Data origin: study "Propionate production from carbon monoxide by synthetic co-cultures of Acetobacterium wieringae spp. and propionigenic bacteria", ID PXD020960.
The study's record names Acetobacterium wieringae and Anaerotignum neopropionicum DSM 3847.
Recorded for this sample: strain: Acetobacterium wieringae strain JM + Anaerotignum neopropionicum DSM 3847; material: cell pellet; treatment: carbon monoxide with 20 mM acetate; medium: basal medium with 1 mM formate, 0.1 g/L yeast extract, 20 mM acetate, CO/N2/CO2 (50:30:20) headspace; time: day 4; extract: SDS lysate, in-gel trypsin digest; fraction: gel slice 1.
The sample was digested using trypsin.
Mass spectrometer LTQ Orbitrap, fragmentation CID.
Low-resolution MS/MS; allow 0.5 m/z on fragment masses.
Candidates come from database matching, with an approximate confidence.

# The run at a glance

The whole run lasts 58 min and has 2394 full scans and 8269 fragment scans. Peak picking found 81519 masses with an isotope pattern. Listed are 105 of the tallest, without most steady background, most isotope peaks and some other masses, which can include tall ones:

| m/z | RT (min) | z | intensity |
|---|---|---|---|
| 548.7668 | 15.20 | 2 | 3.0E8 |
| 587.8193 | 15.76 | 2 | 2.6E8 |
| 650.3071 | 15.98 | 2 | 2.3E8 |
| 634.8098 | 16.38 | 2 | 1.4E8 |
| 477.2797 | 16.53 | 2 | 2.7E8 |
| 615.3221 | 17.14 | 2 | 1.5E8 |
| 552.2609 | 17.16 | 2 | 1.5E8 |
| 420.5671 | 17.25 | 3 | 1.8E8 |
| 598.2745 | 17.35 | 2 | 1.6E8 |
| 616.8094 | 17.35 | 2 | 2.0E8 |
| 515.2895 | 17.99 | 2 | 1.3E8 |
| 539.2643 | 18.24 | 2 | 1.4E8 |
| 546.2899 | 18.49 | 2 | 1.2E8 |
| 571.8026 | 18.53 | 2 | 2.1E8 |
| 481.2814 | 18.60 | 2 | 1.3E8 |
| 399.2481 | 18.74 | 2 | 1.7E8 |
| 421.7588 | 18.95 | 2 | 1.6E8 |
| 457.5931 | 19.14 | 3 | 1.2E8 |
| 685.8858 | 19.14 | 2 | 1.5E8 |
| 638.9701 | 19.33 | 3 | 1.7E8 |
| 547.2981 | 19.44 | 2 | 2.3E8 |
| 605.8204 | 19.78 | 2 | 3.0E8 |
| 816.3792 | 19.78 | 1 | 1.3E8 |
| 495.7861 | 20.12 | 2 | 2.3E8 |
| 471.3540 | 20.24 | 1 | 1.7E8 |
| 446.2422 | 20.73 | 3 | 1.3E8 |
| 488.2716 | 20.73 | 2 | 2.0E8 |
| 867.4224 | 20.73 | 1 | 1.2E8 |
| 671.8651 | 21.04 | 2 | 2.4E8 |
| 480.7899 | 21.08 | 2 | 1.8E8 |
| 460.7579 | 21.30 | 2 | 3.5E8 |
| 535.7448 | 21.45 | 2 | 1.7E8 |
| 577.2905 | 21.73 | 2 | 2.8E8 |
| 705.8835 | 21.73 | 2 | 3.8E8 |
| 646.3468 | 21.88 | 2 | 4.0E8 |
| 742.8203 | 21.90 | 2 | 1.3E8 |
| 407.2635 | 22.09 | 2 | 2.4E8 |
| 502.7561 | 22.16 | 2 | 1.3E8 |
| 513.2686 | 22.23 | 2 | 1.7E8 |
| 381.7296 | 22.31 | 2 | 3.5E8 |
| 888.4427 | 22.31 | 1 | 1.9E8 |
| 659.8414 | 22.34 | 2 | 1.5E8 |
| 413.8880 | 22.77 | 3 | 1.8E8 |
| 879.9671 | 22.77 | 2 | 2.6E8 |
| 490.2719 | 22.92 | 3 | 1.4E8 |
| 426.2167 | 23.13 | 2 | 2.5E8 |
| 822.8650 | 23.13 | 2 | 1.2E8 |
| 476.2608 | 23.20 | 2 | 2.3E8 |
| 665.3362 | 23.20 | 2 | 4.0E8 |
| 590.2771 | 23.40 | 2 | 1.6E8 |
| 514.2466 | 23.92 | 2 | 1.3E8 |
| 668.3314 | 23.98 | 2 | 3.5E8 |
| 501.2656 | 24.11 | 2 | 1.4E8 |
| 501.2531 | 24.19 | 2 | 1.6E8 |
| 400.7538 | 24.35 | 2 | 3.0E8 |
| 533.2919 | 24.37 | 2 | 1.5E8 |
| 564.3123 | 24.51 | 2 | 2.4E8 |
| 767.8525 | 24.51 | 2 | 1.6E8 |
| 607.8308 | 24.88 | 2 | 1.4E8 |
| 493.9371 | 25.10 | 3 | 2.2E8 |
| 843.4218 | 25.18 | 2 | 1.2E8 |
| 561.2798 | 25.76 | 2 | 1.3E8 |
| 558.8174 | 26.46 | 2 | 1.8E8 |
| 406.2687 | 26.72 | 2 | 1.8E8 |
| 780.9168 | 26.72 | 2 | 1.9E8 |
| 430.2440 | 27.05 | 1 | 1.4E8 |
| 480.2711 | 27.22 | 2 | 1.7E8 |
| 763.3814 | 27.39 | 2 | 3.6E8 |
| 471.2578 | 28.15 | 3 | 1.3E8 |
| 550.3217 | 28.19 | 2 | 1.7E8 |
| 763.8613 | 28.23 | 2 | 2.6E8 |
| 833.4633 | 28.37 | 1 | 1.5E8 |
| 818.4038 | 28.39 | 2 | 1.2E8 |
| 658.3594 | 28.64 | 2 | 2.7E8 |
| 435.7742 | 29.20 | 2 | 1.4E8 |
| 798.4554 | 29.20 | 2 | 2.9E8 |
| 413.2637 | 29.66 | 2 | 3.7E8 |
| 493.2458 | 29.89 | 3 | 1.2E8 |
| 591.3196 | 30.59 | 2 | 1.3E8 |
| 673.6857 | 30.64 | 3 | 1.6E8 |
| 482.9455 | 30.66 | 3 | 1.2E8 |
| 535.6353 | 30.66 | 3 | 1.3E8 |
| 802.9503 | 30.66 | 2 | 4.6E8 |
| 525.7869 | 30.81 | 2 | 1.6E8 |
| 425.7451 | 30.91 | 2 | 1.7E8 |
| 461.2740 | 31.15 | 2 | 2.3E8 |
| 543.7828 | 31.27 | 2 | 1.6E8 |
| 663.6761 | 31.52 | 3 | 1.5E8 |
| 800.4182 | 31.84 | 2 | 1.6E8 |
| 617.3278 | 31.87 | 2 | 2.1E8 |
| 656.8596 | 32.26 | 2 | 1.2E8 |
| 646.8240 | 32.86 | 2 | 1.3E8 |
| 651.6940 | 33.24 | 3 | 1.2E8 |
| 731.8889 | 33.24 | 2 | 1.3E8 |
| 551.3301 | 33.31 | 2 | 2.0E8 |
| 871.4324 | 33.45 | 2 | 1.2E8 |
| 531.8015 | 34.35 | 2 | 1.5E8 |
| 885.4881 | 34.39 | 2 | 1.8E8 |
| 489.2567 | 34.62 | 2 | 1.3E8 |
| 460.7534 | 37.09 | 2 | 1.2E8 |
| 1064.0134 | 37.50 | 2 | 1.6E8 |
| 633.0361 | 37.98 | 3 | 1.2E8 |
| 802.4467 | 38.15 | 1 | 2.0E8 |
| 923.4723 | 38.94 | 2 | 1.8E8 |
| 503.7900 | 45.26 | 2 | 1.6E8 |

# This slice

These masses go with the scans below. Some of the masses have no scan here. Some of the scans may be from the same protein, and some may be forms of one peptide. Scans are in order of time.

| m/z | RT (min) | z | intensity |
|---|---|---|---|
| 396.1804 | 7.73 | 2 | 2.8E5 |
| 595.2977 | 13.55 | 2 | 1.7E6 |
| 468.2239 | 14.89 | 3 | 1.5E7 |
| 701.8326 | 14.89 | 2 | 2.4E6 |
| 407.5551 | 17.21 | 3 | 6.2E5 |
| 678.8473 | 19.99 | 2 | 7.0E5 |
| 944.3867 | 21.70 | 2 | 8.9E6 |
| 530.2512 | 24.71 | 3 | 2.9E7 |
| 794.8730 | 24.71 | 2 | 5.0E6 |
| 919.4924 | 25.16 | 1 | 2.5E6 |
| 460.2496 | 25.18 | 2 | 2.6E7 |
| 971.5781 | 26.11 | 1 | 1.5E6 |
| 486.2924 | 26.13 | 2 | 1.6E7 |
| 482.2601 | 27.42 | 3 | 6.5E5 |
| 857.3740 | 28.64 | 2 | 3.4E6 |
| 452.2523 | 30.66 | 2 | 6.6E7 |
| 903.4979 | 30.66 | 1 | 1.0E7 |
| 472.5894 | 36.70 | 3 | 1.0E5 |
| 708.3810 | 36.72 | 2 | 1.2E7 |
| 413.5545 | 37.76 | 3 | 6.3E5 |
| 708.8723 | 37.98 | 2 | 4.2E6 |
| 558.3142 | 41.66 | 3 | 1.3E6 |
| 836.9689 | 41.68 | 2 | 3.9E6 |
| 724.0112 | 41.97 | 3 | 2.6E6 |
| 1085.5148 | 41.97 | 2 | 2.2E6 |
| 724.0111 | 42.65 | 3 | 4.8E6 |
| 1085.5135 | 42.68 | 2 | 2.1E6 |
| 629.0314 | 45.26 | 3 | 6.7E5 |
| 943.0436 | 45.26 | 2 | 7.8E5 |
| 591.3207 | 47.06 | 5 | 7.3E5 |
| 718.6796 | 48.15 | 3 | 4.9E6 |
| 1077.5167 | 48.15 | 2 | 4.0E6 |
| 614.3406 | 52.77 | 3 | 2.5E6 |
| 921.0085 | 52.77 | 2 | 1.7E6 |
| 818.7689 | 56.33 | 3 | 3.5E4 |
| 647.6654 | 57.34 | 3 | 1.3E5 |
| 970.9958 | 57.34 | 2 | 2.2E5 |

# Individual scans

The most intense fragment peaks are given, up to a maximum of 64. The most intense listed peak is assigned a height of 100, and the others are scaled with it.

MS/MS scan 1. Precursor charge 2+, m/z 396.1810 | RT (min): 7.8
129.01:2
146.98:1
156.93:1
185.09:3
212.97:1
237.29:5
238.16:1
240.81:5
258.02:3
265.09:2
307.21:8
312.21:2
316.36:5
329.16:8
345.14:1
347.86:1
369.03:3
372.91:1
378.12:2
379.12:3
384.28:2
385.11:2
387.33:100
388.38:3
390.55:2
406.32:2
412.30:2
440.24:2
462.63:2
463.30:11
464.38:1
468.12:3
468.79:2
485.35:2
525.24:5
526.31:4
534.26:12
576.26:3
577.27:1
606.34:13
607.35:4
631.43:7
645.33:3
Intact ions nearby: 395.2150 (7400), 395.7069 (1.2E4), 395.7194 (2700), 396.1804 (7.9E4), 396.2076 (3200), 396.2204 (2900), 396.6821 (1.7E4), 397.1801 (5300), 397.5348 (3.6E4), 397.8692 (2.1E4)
Ion assignments: y(2) (307.21); y(3) (406.32); y(4) (463.30); y(5) (534.26); y(6) (631.43); y(6)^2+ (316.36); b(2) (258.02); b(3) (329.16); b(6) (645.33); precursor-H2O^2+ (387.33); y(4) 13C (464.38)
Suggested sequence: C[Carbamidomethyl]PAGVC[Carbamidomethyl]K (almost certain)
Source protein: NADH-quinone oxidoreductase subunit NuoF (hndC_1, A0A1F2PMM4)

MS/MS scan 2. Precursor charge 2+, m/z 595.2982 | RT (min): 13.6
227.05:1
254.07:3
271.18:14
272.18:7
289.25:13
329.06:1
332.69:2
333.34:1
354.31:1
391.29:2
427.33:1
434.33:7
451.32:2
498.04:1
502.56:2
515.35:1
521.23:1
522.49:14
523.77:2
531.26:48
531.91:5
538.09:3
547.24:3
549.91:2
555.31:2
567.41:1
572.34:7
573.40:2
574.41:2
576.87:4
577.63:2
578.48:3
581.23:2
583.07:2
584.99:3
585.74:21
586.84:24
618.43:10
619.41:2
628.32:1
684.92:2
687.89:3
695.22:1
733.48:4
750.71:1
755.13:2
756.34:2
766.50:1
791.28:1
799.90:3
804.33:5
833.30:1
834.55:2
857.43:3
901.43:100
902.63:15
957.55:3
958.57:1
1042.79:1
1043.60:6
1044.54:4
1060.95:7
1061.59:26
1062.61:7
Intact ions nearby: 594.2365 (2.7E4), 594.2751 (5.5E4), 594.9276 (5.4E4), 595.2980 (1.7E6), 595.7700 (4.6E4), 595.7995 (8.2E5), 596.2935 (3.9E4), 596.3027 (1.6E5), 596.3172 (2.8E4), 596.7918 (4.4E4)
Ion assignments: y(4) (434.33); y(5) (547.24); y(6) (618.43); y(7) (733.48); y(9) (901.43); y(10) (1061.59); y(10)^2+ (531.26); b(2) (289.25); b(5) (572.34); b(8) (857.43); b(2)-H2O (271.18); b(10)^2+ or y(10)-H2O^2+ (522.49); b(5) 13C (573.40); y(6) 13C (619.41); y(9) 13C (902.63); y(10) 13C (1062.61)
Suggested sequence: KC[Carbamidomethyl]PADAITGEK (almost certain)
Source protein: NADH-quinone oxidoreductase subunit NuoF (hndC_1, A0A1F2PMM4)

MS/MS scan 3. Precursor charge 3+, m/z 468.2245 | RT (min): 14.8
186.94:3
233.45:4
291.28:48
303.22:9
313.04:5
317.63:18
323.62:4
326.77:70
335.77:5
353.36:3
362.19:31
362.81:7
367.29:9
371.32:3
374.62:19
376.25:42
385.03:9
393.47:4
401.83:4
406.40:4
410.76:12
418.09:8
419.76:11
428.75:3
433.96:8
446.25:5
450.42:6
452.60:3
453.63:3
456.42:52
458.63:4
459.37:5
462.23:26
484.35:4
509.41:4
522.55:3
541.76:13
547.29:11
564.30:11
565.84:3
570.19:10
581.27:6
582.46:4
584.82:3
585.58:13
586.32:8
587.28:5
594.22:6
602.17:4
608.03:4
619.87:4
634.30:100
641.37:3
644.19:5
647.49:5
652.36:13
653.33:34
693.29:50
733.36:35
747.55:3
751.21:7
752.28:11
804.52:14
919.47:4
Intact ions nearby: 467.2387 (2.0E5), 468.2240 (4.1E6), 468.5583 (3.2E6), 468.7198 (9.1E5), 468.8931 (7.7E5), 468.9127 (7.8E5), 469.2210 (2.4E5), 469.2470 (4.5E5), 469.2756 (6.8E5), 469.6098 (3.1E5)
Ion assignments: y(3) (303.22); y(5) (547.29); y(6) (634.30); y(6)^2+ (317.63); y(7) (733.36); y(7)^2+ (367.29); y(8) (804.52); y(9) (919.47); y(11)^2+ (564.30); b(6)^2+ (335.77); b(7)^2+ (385.03); b(8)^2+ (428.75); b(5)-H2O (581.27); b(6)-H2O (652.36); b(6)-H2O^2+ (326.77); b(10)-H2O^2+ (541.76); b(11)-H2O^2+ (570.19); b(8)-H2O^2+ or y(12)-H2O^3+ (419.76); precursor-H2O^3+ (462.23)
Suggested sequence: QFAHDAVSEDGVK (almost certain)
Source protein: NADH-quinone oxidoreductase subunit NuoF (hndC_1, A0A1F2PMM4)

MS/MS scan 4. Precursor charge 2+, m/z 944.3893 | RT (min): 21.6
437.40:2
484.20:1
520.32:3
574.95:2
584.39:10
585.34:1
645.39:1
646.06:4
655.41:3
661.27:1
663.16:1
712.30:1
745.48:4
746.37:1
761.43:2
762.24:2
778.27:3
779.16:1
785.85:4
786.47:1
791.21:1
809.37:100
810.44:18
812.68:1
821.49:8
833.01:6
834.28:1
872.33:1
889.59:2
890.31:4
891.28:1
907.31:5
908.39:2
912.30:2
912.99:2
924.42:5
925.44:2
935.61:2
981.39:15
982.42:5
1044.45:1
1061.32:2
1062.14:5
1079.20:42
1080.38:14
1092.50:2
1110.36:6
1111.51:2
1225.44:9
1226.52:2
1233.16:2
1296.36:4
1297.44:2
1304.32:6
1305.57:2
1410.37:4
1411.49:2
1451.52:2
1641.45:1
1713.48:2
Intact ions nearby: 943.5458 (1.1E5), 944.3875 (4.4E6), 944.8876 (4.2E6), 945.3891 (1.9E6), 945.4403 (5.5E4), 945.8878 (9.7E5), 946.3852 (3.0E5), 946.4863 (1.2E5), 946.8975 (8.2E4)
Ion assignments: y(4) (584.39); y(5) (655.41); y(6) (712.30); y(7) (809.37); y(8) (924.42); y(9) (981.39); y(10) (1110.36); y(11) (1225.44); y(12) (1296.36); y(13) (1410.37); y(14)^2+ (785.85); y(15)^2+ (821.49); b(7) (778.27); b(10) (1079.20); b(13) (1304.32); b(14) (1451.52); b(6)-NH3 (646.06); b(8)-NH3 (890.31); b(10)-H2O (1061.32); b(10)-NH3 (1062.14); y(4) 13C (585.34); b(7) 13C (779.16); y(7) 13C (810.44); b(8)-NH3 13C (891.28); y(8) 13C (925.44); y(9) 13C (982.42); b(10) 13C (1080.38); y(10) 13C (1111.51); y(11) 13C (1226.52); y(12) 13C (1297.44); y(13) 13C (1411.49)
Suggested sequence: FVAC[Carbamidomethyl]NADEGDPGAFM[Oxidation]DR (almost certain)
Source protein: NADH-quinone oxidoreductase subunit NuoF (hndC_1, A0A1F2PMM4)

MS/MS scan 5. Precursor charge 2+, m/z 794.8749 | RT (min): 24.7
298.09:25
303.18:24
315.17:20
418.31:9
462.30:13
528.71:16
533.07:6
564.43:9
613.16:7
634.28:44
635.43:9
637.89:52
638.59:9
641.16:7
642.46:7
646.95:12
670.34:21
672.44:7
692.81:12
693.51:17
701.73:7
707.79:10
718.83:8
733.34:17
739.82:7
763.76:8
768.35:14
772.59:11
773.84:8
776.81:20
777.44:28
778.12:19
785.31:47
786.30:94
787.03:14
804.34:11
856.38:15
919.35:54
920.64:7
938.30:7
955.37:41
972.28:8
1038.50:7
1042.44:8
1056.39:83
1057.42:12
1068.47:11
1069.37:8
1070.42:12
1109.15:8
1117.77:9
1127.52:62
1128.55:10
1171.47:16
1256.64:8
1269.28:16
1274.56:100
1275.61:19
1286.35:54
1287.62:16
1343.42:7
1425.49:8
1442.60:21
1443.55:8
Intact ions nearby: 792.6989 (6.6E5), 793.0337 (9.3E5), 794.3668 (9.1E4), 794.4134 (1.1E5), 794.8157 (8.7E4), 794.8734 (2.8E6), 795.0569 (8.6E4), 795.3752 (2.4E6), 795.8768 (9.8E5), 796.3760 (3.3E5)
Relative to scan 3, this peptide measures about 186.08 Da heavier. Recurring here: that scan's y(3), y(6), y(7), y(8), y(9) and y(11)^2+.
Ion assignments: y(3) (303.18); y(4) (418.31); y(6) (634.28); y(7) (733.34); y(8) (804.34); y(9) (919.35); y(10) (1056.39); y(10)^2+ (528.71); y(11) (1127.52); y(11)^2+ (564.43); y(12) (1274.56); y(12)^2+ (637.89); y(13)^2+ (701.73); b(2) (315.17); b(3) (462.30); b(5) (670.34); b(6) (785.31); b(7) (856.38); b(8) (955.37); b(9) (1042.44); b(10) (1171.47); b(12) (1343.42); b(12)^2+ (672.44); b(13) (1442.60); y(10)-H2O (1038.50); y(12)-H2O (1256.64); y(13)-H2O^2+ (692.81); b(2)-NH3 (298.09); b(6)-NH3 (768.35); b(8)-NH3 (938.30); b(13)-NH3 (1425.49); a(5) (642.46); precursor-H2O^2+ (786.30); y(6) 13C (635.43); y(10) 13C (1057.42); y(11) 13C (1128.55); y(12) 13C (1275.61); b(13) 13C (1443.55)
Suggested sequence: WQFAHDAVSEDGVK (almost certain)
Source protein: NADH-quinone oxidoreductase subunit NuoF (hndC_1, A0A1F2PMM4)

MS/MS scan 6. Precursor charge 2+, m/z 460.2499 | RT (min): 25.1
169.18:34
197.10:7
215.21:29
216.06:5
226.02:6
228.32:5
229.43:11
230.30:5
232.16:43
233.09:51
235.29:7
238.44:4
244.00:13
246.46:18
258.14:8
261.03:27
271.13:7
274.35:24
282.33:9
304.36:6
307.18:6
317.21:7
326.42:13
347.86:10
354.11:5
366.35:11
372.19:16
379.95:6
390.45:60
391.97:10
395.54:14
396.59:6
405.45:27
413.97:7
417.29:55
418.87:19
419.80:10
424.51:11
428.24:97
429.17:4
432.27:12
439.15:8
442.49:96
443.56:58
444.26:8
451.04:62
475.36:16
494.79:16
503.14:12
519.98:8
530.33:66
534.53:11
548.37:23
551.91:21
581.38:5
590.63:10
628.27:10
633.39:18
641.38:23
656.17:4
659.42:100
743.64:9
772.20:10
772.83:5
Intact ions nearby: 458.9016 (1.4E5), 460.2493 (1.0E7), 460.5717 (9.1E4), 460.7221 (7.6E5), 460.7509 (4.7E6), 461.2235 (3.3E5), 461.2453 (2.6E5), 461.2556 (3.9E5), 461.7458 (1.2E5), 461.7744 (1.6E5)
Ion assignments: y(3) (417.29); y(4) (530.33); y(5) (659.42); b(2) (261.03); y(5)-H2O (641.38); b(3)-H2O (372.19); a(2) (233.09); precursor-H2O^2+ (451.04)
Suggested sequence: M[Oxidation]LEILER (almost certain)
Source protein: NADH-quinone oxidoreductase subunit NuoF (hndC_1, A0A1F2PMM4)

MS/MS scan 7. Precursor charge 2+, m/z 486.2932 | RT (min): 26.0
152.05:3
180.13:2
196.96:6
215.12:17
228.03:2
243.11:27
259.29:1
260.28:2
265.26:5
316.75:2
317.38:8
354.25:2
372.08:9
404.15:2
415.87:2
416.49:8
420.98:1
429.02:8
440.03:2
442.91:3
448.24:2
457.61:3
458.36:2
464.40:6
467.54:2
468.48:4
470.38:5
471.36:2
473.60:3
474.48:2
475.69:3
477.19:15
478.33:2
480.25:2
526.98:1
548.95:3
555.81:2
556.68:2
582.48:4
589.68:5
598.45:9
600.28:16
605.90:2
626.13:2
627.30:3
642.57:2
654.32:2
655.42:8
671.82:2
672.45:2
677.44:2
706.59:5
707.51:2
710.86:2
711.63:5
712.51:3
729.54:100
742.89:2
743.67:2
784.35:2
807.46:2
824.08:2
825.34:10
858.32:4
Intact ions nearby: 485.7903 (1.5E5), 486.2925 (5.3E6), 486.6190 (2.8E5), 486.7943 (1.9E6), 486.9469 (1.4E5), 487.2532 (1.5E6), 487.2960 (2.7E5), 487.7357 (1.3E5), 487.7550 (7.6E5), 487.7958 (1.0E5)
Ion assignments: y(3) (317.38); y(4) (416.49); y(6) (600.28); y(7) (729.54); b(2) (243.11); b(3) (372.08); b(6) (655.42); b(8) (825.34); y(5)-NH3 (470.38); a(2) (215.12); precursor-H2O^2+ (477.19); y(5)-NH3 13C (471.36)
Suggested sequence: LEELAVGIK (almost certain)
Source protein: NADH-quinone oxidoreductase subunit NuoF (hndC_1, A0A1F2PMM4)

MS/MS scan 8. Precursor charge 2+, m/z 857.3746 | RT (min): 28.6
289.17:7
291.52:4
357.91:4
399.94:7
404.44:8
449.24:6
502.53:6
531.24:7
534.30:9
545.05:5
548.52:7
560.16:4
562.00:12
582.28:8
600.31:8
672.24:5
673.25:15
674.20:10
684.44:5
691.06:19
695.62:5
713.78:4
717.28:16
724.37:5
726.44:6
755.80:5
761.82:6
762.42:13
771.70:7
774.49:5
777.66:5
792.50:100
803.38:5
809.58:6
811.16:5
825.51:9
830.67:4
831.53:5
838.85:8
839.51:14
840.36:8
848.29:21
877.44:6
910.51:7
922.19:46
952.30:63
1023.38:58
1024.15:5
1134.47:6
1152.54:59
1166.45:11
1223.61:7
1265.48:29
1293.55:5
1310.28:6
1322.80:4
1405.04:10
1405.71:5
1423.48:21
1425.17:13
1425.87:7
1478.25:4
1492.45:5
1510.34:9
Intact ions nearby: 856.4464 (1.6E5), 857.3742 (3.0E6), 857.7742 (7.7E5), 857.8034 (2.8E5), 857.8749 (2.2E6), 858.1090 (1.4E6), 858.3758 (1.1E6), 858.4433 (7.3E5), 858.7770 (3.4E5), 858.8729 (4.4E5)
Ion assignments: y(8) (792.50); y(9) (952.30); y(10) (1023.38); y(11) (1152.54); y(12) (1265.48); b(3) (289.17); b(5) (562.00); b(6) (691.06); b(7) (762.42); b(8) (922.19); b(10) (1166.45); b(12) (1310.28); b(13) (1423.48); b(14) (1510.34); y(6)-NH3 (531.24); y(11)-H2O (1134.47); b(6)-H2O (673.25); b(14)-H2O (1492.45); a(5) (534.30); precursor-H2O^2+ (848.29)
Suggested sequence: C[Carbamidomethyl]GAC[Carbamidomethyl]IEAC[Carbamidomethyl]PFGSISKG (almost certain)
Source protein: NADH-quinone oxidoreductase subunit NuoF (hndC_1, A0A1F2PMM4)

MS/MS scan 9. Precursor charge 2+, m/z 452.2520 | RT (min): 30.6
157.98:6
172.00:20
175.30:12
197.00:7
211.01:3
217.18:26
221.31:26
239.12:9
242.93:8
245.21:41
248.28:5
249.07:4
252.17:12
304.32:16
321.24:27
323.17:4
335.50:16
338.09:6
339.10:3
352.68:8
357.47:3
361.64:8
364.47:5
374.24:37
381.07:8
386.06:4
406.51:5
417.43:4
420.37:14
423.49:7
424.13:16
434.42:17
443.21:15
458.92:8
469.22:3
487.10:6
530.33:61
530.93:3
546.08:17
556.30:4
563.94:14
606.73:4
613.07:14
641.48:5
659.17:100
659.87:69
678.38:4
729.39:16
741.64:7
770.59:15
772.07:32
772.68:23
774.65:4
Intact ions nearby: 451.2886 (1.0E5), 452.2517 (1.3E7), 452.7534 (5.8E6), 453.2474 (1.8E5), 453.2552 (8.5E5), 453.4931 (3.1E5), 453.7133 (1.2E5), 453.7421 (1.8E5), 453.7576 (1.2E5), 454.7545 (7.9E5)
Against scan 6, this peptide measures about 16.00 Da lighter. Recurring here: that scan's y(3), y(4) and y(5). Moved by the same mass: that scan's b(2) to 245.21.
Ion assignments: y(1) (175.30); y(2) (304.32); y(3) (417.43); y(4) (530.33); y(5) (659.17); y(6) (772.68); b(2) (245.21); b(3) (374.24); b(6) (729.39); y(5)-H2O (641.48); b(4)-H2O (469.22); a(2) (217.18); precursor-H2O^2+ (443.21)
Suggested sequence: MLEILER (almost certain)
Source protein: NADH-quinone oxidoreductase subunit NuoF (hndC_1, A0A1F2PMM4)

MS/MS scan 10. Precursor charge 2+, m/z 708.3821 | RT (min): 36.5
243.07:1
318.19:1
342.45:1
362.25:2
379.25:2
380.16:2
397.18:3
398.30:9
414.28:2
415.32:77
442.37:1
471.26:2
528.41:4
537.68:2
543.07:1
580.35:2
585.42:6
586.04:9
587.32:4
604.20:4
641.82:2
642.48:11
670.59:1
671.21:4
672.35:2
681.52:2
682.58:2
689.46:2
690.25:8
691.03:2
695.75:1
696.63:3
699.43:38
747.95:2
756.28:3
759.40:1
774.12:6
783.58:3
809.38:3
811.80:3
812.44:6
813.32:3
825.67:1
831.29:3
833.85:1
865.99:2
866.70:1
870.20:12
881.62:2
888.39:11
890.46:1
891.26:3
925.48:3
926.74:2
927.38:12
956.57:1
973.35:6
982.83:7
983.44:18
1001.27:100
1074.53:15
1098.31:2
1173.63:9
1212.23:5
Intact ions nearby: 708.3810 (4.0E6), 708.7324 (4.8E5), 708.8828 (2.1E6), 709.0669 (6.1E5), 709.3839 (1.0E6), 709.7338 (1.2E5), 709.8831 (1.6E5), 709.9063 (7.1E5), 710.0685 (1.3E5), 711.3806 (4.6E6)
Ion assignments: y(4) (415.32); y(5) (528.41); y(6) (585.42); y(7) (642.48); y(9) (812.44); y(10) (927.38); y(11) (1074.53); y(12) (1173.63); b(5) (604.20); b(8) (831.29); b(9) (888.39); b(10) (1001.27); y(4)-H2O (397.18); b(4)-H2O (471.26); b(5)-H2O (586.04); b(7)-H2O (756.28); b(9)-H2O (870.20); b(10)-H2O (983.44); y(4)-NH3 or y(9)-NH3^2+ (398.30)
Suggested sequence: EIVFDIGGGIPNGK (almost certain)
Source protein: NADH-quinone oxidoreductase subunit NuoF (hndC_1, A0A1F2PMM4)

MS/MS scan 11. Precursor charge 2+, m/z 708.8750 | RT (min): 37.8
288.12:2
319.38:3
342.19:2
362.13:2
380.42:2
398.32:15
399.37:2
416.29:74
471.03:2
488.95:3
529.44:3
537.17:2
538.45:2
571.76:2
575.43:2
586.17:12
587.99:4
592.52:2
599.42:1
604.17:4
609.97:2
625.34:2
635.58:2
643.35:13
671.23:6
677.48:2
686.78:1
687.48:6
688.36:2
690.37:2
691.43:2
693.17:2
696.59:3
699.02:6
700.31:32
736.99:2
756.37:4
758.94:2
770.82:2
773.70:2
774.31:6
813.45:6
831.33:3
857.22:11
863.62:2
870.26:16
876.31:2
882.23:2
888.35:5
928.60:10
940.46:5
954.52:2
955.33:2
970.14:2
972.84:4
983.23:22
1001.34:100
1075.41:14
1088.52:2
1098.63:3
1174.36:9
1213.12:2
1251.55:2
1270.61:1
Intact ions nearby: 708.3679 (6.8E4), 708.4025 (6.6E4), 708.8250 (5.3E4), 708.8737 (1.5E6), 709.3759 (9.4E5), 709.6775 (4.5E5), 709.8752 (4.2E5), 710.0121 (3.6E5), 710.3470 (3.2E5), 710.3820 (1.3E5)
Against scan 10, this peptide measures about 0.99 Da heavier. The peaks in common include scan 10's b(5), b(8), b(9) and b(10).
Ion assignments: y(4) (416.29); y(7) (643.35); y(8) (700.31); y(10) (928.60); y(11) (1075.41); y(11)^2+ (538.45); y(12) (1174.36); y(12)^2+ (587.99); b(3) (342.19); b(5) (604.17); b(7) (774.31); b(8) (831.33); b(9) (888.35); b(10) (1001.34); b(11) (1098.63); b(7)-H2O (756.37); b(9)-H2O (870.26); b(10)-H2O (983.23); y(4)-H2O or y(9)-H2O^2+ (398.32); y(6) or b(5)-H2O (586.17)
Suggested sequence: EIVFDIGGGIPN[Deamidated]GK (highly likely)
Source protein: NADH-quinone oxidoreductase subunit NuoF (hndC_1, A0A1F2PMM4)

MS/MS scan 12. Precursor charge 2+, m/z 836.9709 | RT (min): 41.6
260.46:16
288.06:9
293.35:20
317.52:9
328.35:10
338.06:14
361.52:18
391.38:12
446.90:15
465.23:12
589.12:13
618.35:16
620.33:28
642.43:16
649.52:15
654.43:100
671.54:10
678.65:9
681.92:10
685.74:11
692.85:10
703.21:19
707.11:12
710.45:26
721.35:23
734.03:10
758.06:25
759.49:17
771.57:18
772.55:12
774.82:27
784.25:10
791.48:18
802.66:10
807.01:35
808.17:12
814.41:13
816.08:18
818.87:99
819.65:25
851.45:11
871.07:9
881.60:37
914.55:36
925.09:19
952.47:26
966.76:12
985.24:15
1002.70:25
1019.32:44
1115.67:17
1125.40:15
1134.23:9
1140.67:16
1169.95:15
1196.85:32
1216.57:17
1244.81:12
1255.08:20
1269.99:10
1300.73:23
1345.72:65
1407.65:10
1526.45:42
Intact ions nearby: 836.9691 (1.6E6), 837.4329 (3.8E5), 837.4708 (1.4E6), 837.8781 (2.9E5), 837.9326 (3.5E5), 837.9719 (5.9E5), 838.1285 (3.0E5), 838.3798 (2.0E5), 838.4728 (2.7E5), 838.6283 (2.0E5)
Ion assignments: y(6) (654.43); y(8) (881.60); y(9) (952.47); y(10) (1115.67); y(11) (1216.57); y(12) (1345.72); b(3) (328.35); b(6) (721.35); b(9) (1019.32); b(12) (1300.73); b(6)-H2O (703.21)
Suggested sequence: NNVETYANIPAIILK (almost certain)
Source protein: NADH-quinone oxidoreductase subunit NuoF (hndC_1, A0A1F2PMM4)

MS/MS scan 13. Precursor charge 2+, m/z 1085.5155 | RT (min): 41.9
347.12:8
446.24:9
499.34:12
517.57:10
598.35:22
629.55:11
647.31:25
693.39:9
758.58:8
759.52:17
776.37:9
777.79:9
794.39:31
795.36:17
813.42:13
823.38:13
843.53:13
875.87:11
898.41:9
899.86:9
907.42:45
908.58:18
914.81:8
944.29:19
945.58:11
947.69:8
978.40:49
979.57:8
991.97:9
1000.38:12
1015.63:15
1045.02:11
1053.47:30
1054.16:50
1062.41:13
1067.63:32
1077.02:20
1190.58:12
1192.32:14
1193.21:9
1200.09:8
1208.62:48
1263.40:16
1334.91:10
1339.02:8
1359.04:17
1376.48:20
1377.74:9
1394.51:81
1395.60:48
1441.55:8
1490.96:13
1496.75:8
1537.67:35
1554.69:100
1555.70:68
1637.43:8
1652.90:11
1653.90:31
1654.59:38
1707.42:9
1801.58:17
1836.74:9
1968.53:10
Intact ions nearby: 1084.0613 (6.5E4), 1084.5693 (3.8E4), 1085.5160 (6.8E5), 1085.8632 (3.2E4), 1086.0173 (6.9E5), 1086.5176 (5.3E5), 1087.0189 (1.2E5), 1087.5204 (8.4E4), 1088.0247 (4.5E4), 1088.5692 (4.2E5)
Ion assignments: y(4) (446.24); y(6) (647.31); y(7) (794.39); y(8) (907.42); y(9) (978.40); y(11) (1208.62); y(13) (1394.51); y(14) (1554.69); y(14)^2+ (777.79); y(15) (1653.90); y(19)^2+ (1000.38); b(8) (776.37); b(12) (1192.32); b(13) (1263.40); b(14) (1376.48); y(10)-NH3 (1062.41); y(11)-H2O (1190.58); y(14)-NH3 (1537.67); b(6)-H2O (499.34); b(7)-H2O (598.35); b(10)-H2O (944.29); y(7) 13C (795.36); y(8) 13C (908.58); y(9) 13C (979.57); b(12) 13C (1193.21); y(13) 13C (1395.60); y(14) 13C (1555.70)
Suggested sequence: LGAGAFVC[Carbamidomethyl]GEETALM[Oxidation]NSIEGK (almost certain)
Source protein: NADH-quinone oxidoreductase subunit NuoF (hndC_1, A0A1F2PMM4)

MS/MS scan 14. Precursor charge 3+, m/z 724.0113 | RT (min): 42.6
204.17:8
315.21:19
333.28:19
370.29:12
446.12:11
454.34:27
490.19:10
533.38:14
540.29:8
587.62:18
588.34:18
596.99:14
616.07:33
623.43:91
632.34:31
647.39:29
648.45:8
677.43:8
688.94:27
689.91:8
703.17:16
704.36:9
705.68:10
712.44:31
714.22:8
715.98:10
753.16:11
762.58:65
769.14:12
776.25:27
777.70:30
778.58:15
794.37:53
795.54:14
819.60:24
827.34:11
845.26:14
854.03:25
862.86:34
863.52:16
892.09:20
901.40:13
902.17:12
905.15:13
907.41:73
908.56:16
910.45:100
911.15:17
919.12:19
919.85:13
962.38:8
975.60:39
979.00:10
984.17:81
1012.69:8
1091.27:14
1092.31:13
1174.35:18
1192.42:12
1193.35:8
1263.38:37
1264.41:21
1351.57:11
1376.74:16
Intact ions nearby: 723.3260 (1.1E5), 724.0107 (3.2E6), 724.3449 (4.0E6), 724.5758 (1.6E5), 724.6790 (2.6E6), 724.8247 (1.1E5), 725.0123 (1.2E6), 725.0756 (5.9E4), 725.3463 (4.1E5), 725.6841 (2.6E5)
Same neutral mass as scan 13, at another charge. The peaks in common include that scan's b(12), b(13), b(14), y(4), y(6), y(7), y(8) and y(14)^2+.
Ion assignments: y(2) (204.17); y(3) (333.28); y(4) (446.12); y(5) (533.38); y(6) (647.39); y(7) (794.37); y(8) (907.41); y(8)^2+ (454.34); y(10)^2+ (540.29); y(14)^2+ (777.70); y(15)^2+ (827.34); y(16)^2+ (901.40); b(5) (370.29); b(7) (616.07); b(8) (776.25); b(10) (962.38); b(11) (1091.27); b(12) (1192.42); b(12)^2+ (596.99); b(13) (1263.38); b(13)^2+ (632.34); b(14) (1376.74); b(15)^2+ (762.58); b(16)^2+ (819.60); b(17)^2+ (862.86); b(18)^2+ (919.85); b(19)^2+ (984.17); b(20)^2+ (1012.69); y(16)-H2O^2+ (892.09); b(13)-H2O^2+ (623.43); b(17)-H2O^2+ (854.03); b(18)-H2O^2+ (910.45); b(14)^2+ or y(13)-H2O^2+ (688.94); y(6) 13C (648.45); y(7) 13C (795.54); y(8) 13C (908.56); b(12) 13C (1193.35); b(13) 13C (1264.41)
Suggested sequence: LGAGAFVC[Carbamidomethyl]GEETALM[Oxidation]NSIEGK (almost certain)
Source protein: NADH-quinone oxidoreductase subunit NuoF (hndC_1, A0A1F2PMM4)

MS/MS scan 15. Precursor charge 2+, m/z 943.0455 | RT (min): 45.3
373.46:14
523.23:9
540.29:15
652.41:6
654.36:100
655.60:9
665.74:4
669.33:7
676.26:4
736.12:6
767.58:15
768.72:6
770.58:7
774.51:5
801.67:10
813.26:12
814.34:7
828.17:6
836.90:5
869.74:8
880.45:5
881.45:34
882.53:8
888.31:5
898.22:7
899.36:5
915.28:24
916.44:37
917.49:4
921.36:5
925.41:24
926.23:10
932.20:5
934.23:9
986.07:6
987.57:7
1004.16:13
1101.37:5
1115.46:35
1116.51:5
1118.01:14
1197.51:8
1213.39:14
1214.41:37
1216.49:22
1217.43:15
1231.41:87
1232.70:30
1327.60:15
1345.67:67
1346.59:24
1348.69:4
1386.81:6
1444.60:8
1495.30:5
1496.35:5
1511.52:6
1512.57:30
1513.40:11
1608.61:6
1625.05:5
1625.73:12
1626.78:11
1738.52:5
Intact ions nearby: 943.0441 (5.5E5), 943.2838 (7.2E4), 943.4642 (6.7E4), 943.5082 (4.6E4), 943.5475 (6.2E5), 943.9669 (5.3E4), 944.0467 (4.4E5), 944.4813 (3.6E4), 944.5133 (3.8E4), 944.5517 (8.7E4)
Compared with scan 12, this peptide measures about 212.15 Da heavier. The peaks in common include scan 12's y(6), y(8), y(10), y(11) and y(12). Shifted by that mass: that scan's b(9) to 1231.41 (b(11) here), b(12) to 1512.57 (b(14) here).
Ion assignments: y(6) (654.36); y(7) (767.58); y(8) (881.45); y(10) (1115.46); y(11) (1216.49); y(12) (1345.67); y(13) (1444.60); y(15)^2+ (836.90); b(6) (669.33); b(9) (1004.16); b(11) (1231.41); b(14) (1512.57); b(15) (1625.73); y(12)-H2O (1327.60); b(5)-NH3 (523.23); b(8)-H2O (915.28); b(10)-NH3 (1101.37); b(11)-H2O (1213.39); b(11)-NH3 (1214.41); b(15)-NH3 (1608.61); b(5) or y(5)-NH3 (540.29); precursor-H2O^2+ (934.23); y(7) 13C (768.72); y(8) 13C (882.53); y(10) 13C (1116.51); y(11) 13C (1217.43); y(12) 13C (1346.59); b(14) 13C (1513.40); b(15) 13C (1626.78)
Suggested sequence: VLNNVETYANIPAIILK (almost certain)
Source protein: NADH-quinone oxidoreductase subunit NuoF (hndC_1, A0A1F2PMM4)

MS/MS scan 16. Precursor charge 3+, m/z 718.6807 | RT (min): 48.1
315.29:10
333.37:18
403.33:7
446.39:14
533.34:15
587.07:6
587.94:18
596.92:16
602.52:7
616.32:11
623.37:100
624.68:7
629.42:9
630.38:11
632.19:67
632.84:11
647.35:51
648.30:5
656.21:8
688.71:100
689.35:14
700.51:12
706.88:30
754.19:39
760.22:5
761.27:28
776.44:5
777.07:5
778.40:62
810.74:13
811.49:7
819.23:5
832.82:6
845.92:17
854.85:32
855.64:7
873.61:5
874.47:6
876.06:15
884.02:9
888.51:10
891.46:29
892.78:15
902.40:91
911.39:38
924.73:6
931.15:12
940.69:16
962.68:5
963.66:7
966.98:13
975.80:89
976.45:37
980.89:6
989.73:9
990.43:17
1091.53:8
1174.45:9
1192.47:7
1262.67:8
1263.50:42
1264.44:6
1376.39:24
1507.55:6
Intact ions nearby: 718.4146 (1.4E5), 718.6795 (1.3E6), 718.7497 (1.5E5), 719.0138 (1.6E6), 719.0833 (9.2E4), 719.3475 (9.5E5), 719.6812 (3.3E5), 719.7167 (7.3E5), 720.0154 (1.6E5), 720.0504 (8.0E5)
Compared with scan 14, the neutral mass is about 15.99 Da lighter. Shared peaks include that scan's b(7), b(8), b(11), b(13), b(13)^2+, y(3), y(5) and y(6). Moved by the same mass, divided by the ion's charge: that scan's b(15)^2+ to 754.19, b(16)^2+ to 811.49, b(17)^2+ to 854.85, b(18)^2+ to 911.39, b(19)^2+ to 975.80.
Ion assignments: y(3) (333.37); y(5) (533.34); y(6) (647.35); y(7) (778.40); y(8) (891.46); y(16)^2+ (892.78); b(7) (616.32); b(8) (776.44); b(11) (1091.53); b(13) (1263.50); b(13)^2+ (632.19); b(14)^2+ (688.71); b(15)^2+ (754.19); b(16)^2+ (811.49); b(17)^2+ (854.85); b(18)^2+ (911.39); b(19)^2+ (975.80); y(6)-H2O (629.42); y(6)-NH3 (630.38); y(8)-H2O (873.61); y(8)-NH3 (874.47); y(16)-H2O^2+ (884.02); b(13)-H2O^2+ (623.37); b(17)-H2O^2+ (845.92); b(18)-H2O^2+ (902.40); b(19)-H2O^2+ (966.98); y(4) or y(8)^2+ (446.39); b(12)-H2O^2+ or y(11)-H2O^2+ (587.94); y(11)^2+ or b(12)^2+ (596.92); y(6) 13C (648.30); b(13) 13C (1264.44)
Suggested sequence: LGAGAFVC[Carbamidomethyl]GEETALMNSIEGK (almost certain)
Source protein: NADH-quinone oxidoreductase subunit NuoF (hndC_1, A0A1F2PMM4)

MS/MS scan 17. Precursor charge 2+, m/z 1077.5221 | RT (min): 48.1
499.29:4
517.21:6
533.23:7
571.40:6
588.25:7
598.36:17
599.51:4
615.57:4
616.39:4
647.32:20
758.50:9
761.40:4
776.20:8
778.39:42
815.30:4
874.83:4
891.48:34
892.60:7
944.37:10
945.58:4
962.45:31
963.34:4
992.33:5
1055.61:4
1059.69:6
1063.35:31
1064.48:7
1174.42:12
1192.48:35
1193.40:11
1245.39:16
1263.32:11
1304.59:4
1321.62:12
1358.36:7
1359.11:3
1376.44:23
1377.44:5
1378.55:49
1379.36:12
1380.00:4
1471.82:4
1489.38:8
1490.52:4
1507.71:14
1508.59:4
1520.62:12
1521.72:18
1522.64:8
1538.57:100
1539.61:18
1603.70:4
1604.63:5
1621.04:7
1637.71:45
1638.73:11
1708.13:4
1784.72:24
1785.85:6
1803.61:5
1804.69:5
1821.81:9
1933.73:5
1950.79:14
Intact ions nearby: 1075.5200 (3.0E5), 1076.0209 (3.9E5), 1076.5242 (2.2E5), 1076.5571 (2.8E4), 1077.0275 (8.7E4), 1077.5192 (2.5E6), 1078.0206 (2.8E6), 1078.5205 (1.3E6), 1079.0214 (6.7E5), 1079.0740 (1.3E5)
Same neutral mass as scan 16, at another charge and at about the same time. Recurring here: scan 16's b(7), b(8), b(13), y(5), y(6), y(7) and y(8).
Ion assignments: y(5) (533.23); y(6) (647.32); y(7) (778.39); y(8) (891.48); y(10) (1063.35); y(12) (1321.62); y(13) (1378.55); y(14) (1538.57); y(15) (1637.71); y(16) (1784.72); y(19)^2+ (992.33); b(6) (517.21); b(7) (616.39); b(8) (776.20); b(13) (1263.32); b(14) (1376.44); b(15) (1507.71); b(18) (1821.81); b(19) (1950.79); y(12)-NH3 (1304.59); y(14)-H2O (1520.62); y(14)-NH3 (1521.72); b(6)-H2O (499.29); b(7)-H2O (598.36); b(8)-H2O (758.50); b(9)-H2O (815.30); b(12)-H2O (1174.42); b(13)-H2O (1245.39); b(16)-H2O (1603.70); b(16)-NH3 (1604.63); b(19)-NH3 (1933.73); b(10)-H2O or y(9)-H2O (944.37); y(9) or b(10) (962.45); y(11) or b(12) (1192.48); b(7)-H2O 13C (599.51); y(8) 13C (892.60); y(10) 13C (1064.48); b(14) 13C (1377.44); y(13) 13C (1379.36); b(15) 13C (1508.59); y(14)-NH3 13C (1522.64); y(14) 13C (1539.61); y(15) 13C (1638.73); y(16) 13C (1785.85)
Suggested sequence: LGAGAFVC[Carbamidomethyl]GEETALMNSIEGK (almost certain)
Source protein: NADH-quinone oxidoreductase subunit NuoF (hndC_1, A0A1F2PMM4)

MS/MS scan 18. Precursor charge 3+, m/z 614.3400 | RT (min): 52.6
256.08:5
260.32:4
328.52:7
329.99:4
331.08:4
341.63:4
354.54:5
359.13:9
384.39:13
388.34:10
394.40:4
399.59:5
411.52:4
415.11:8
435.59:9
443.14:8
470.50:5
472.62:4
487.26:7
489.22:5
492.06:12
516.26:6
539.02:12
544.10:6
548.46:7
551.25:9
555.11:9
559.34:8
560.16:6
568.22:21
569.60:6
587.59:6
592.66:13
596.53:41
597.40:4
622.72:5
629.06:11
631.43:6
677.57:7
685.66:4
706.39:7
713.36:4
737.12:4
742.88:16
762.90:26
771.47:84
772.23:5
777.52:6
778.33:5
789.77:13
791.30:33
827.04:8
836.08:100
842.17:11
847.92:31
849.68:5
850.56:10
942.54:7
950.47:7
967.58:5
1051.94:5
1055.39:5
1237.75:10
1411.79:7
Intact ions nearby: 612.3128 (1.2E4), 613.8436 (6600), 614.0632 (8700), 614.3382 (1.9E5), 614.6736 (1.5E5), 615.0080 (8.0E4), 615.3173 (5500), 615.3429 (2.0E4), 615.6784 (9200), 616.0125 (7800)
Ion assignments: y(2) (260.32); y(5) (487.26); y(11)^2+ (629.06); y(12)^2+ (685.66); y(13)^2+ (742.88); y(14)^2+ (771.47); y(15)^2+ (836.08); b(8)^2+ (435.59); b(9)^2+ (492.06); b(13)^2+ (713.36); b(15)^2+ (791.30); b(16)^2+ (847.92)
Suggested sequence: GIEGDIERLEELAVGIK (almost certain)
Source protein: NADH-quinone oxidoreductase subunit NuoF (hndC_1, A0A1F2PMM4)

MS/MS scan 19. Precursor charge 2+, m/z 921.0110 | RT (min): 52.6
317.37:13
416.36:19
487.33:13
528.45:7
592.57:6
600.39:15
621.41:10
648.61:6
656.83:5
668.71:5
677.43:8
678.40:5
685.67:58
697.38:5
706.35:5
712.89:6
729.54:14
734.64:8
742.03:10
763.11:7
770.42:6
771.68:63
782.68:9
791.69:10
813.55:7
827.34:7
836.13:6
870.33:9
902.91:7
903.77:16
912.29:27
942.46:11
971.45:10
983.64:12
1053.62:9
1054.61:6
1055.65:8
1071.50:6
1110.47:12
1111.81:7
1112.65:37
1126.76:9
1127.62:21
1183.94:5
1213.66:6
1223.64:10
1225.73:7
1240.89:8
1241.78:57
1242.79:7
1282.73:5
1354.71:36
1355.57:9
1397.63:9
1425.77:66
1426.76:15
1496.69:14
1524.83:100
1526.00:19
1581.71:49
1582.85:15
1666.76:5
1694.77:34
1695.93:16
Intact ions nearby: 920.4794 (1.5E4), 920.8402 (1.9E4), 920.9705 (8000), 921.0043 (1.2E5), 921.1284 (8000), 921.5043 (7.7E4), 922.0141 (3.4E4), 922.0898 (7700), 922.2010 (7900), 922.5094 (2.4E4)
The same neutral mass as scan 18, in a different charge state and at about the same time. Recurring here: that scan's b(15)^2+, y(5), y(12)^2+, y(14)^2+ and y(15)^2+.
Ion assignments: y(3) (317.37); y(4) (416.36); y(5) (487.33); y(6) (600.39); y(7) (729.54); y(9) (971.45); y(10) (1127.62); y(12)^2+ (685.67); y(14)^2+ (771.68); y(15)^2+ (836.13); b(8) (870.33); b(9) (983.64); b(10) (1112.65); b(11) (1241.78); b(11)^2+ (621.41); b(12) (1354.71); b(13) (1425.77); b(14) (1524.83); b(15) (1581.71); b(15)^2+ (791.69); b(16) (1694.77); b(7)-NH3 (697.38); b(11)-H2O (1223.64); a(11) (1213.66); precursor-H2O^2+ (912.29); b(11) 13C (1242.79); b(12) 13C (1355.57); b(13) 13C (1426.76); b(14) 13C (1526.00); b(15) 13C (1582.85); b(16) 13C (1695.93)
Suggested sequence: GIEGDIERLEELAVGIK (almost certain)
Source protein: NADH-quinone oxidoreductase subunit NuoF (hndC_1, A0A1F2PMM4)

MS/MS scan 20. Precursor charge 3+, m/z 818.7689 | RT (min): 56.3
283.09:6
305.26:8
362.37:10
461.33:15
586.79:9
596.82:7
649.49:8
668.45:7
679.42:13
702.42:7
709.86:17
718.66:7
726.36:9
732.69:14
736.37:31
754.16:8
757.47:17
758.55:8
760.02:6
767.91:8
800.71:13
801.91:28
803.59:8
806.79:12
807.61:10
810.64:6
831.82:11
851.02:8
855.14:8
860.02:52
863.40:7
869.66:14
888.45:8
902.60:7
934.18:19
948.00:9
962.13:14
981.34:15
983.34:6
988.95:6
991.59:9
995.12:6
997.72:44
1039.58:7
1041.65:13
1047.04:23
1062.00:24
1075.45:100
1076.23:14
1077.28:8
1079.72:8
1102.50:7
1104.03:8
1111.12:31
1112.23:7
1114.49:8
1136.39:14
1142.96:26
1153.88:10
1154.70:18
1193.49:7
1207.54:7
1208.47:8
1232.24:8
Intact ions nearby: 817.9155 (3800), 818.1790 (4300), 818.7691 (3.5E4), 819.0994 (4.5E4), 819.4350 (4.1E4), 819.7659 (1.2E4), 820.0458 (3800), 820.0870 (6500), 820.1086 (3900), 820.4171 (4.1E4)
Ion assignments: y(3) (305.26); y(4) (362.37); y(5) (461.33); y(7) (679.42); y(8) (736.37); y(11) (991.59); y(13) (1193.49); y(15)^2+ (718.66); y(17)^2+ (810.64); b(14)^2+ (732.69); b(15)^2+ (767.91); b(17)^2+ (860.02); b(19)^2+ (962.13); b(20)^2+ (997.72); b(21)^2+ (1047.04); b(22)^2+ (1075.45); b(23)^2+ (1111.12); b(24)^2+ (1154.70); y(10)-H2O (902.60); b(17)-H2O^2+ (851.02)
Suggested sequence: SVLEGDPHALIEAMAIAGFAVGASK (highly likely)
Source protein: NADH-quinone oxidoreductase subunit NuoF (hndC_1, A0A1F2PMM4)

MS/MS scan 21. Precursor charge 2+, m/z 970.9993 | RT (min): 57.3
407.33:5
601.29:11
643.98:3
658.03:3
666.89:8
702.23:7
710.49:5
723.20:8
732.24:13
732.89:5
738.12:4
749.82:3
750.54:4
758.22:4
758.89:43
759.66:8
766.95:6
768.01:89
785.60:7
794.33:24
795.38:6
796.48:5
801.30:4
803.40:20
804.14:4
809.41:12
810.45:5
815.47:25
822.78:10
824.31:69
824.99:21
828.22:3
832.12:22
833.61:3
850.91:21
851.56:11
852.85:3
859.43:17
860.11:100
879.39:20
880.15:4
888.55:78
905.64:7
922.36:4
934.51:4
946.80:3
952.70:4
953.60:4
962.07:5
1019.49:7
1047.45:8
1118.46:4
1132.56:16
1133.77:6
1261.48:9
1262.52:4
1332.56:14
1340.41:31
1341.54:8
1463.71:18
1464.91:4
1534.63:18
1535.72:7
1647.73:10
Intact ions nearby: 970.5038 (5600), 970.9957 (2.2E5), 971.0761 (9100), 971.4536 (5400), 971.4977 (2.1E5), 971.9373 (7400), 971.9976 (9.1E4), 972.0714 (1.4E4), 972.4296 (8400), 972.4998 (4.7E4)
Compared with scan 20, the neutral mass is about 513.30 Da lighter. The peaks in common include that scan's b(14)^2+, b(15)^2+ and b(17)^2+.
Ion assignments: y(4) (407.33); y(8) (809.41); y(9) (922.36); y(13) (1340.41); b(6) (601.29); b(10) (1019.49); b(11) (1132.56); b(12) (1261.48); b(13) (1332.56); b(14) (1463.71); b(14)^2+ (732.24); b(15) (1534.63); b(15)^2+ (768.01); b(16) (1647.73); b(16)^2+ (824.31); b(17)^2+ (860.11); b(18)^2+ (888.55); b(15)-H2O^2+ (758.89); b(16)-H2O^2+ (815.47); precursor-H2O^2+ (962.07); y(8) 13C (810.45); b(12) 13C (1262.52); y(13) 13C (1341.54); b(15) 13C (1535.72)
Suggested sequence: SVLEGDPHALIEAMAIAGF (almost certain)
Source protein: NADH-quinone oxidoreductase subunit NuoF (hndC_1, A0A1F2PMM4)

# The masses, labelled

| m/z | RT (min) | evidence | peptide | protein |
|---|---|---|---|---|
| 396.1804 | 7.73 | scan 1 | C[Carbamidomethyl]PAGVC[Carbamidomethyl]K | NADH-quinone oxidoreductase subunit NuoF (A0A1F2PMM4) |
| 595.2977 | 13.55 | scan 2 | KC[Carbamidomethyl]PADAITGEK | NADH-quinone oxidoreductase subunit NuoF (A0A1F2PMM4) |
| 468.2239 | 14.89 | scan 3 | QFAHDAVSEDGVK | NADH-quinone oxidoreductase subunit NuoF (A0A1F2PMM4) |
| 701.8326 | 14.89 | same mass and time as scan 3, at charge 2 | QFAHDAVSEDGVK | NADH-quinone oxidoreductase subunit NuoF (A0A1F2PMM4) |
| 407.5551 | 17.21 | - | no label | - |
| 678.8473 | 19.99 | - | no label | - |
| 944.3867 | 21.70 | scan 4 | FVAC[Carbamidomethyl]NADEGDPGAFM[Oxidation]DR | NADH-quinone oxidoreductase subunit NuoF (A0A1F2PMM4) |
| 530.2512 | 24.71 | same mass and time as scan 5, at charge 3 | WQFAHDAVSEDGVK | NADH-quinone oxidoreductase subunit NuoF (A0A1F2PMM4) |
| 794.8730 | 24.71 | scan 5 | WQFAHDAVSEDGVK | NADH-quinone oxidoreductase subunit NuoF (A0A1F2PMM4) |
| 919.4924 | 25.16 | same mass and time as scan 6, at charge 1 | M[Oxidation]LEILER | NADH-quinone oxidoreductase subunit NuoF (A0A1F2PMM4) |
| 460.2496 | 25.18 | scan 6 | M[Oxidation]LEILER | NADH-quinone oxidoreductase subunit NuoF (A0A1F2PMM4) |
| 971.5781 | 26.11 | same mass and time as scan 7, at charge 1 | LEELAVGIK | NADH-quinone oxidoreductase subunit NuoF (A0A1F2PMM4) |
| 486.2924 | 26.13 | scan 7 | LEELAVGIK | NADH-quinone oxidoreductase subunit NuoF (A0A1F2PMM4) |
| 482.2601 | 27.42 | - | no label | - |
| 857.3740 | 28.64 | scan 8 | C[Carbamidomethyl]GAC[Carbamidomethyl]IEAC[Carbamidomethyl]PFGSISKG | NADH-quinone oxidoreductase subunit NuoF (A0A1F2PMM4) |
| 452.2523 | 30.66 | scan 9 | MLEILER | NADH-quinone oxidoreductase subunit NuoF (A0A1F2PMM4) |
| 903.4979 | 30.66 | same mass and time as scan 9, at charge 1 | MLEILER | NADH-quinone oxidoreductase subunit NuoF (A0A1F2PMM4) |
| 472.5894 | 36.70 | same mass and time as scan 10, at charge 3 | EIVFDIGGGIPNGK | NADH-quinone oxidoreductase subunit NuoF (A0A1F2PMM4) |
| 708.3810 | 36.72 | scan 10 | EIVFDIGGGIPNGK | NADH-quinone oxidoreductase subunit NuoF (A0A1F2PMM4) |
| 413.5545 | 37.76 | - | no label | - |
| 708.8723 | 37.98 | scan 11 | EIVFDIGGGIPN[Deamidated]GK | NADH-quinone oxidoreductase subunit NuoF (A0A1F2PMM4) |
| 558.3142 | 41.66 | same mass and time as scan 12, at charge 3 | NNVETYANIPAIILK | NADH-quinone oxidoreductase subunit NuoF (A0A1F2PMM4) |
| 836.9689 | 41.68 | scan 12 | NNVETYANIPAIILK | NADH-quinone oxidoreductase subunit NuoF (A0A1F2PMM4) |
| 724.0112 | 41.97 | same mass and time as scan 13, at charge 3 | LGAGAFVC[Carbamidomethyl]GEETALM[Oxidation]NSIEGK | NADH-quinone oxidoreductase subunit NuoF (A0A1F2PMM4) |
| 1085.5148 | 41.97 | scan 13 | LGAGAFVC[Carbamidomethyl]GEETALM[Oxidation]NSIEGK | NADH-quinone oxidoreductase subunit NuoF (A0A1F2PMM4) |
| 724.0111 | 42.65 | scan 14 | LGAGAFVC[Carbamidomethyl]GEETALM[Oxidation]NSIEGK | NADH-quinone oxidoreductase subunit NuoF (A0A1F2PMM4) |
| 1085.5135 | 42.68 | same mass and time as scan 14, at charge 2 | LGAGAFVC[Carbamidomethyl]GEETALM[Oxidation]NSIEGK | NADH-quinone oxidoreductase subunit NuoF (A0A1F2PMM4) |
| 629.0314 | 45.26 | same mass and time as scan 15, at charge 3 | VLNNVETYANIPAIILK | NADH-quinone oxidoreductase subunit NuoF (A0A1F2PMM4) |
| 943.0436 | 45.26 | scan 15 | VLNNVETYANIPAIILK | NADH-quinone oxidoreductase subunit NuoF (A0A1F2PMM4) |
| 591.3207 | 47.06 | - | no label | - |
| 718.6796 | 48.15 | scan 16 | LGAGAFVC[Carbamidomethyl]GEETALMNSIEGK | NADH-quinone oxidoreductase subunit NuoF (A0A1F2PMM4) |
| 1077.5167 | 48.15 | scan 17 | LGAGAFVC[Carbamidomethyl]GEETALMNSIEGK | NADH-quinone oxidoreductase subunit NuoF (A0A1F2PMM4) |
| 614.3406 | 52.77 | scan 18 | GIEGDIERLEELAVGIK | NADH-quinone oxidoreductase subunit NuoF (A0A1F2PMM4) |
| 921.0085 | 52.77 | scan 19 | GIEGDIERLEELAVGIK | NADH-quinone oxidoreductase subunit NuoF (A0A1F2PMM4) |
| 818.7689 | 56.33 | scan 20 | SVLEGDPHALIEAMAIAGFAVGASK | NADH-quinone oxidoreductase subunit NuoF (A0A1F2PMM4) |
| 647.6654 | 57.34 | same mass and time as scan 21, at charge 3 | SVLEGDPHALIEAMAIAGF | NADH-quinone oxidoreductase subunit NuoF (A0A1F2PMM4) |
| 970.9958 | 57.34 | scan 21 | SVLEGDPHALIEAMAIAGF | NADH-quinone oxidoreductase subunit NuoF (A0A1F2PMM4) |

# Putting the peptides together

- Scans 1, 2, 3, 4, 5, 6, 7, 8, 9, 10, 11, 12, 13, 14, 15, 16, 17, 18, 19, 20 and 21: 15 peptides of NADH-quinone oxidoreductase subunit NuoF (hndC_1, A0A1F2PMM4). These scans cover residues 178-233, 279-299, 321-337, 378-391, 470-476, 482-498, 533-539, 560-570 and 584-599 of its 599 residues.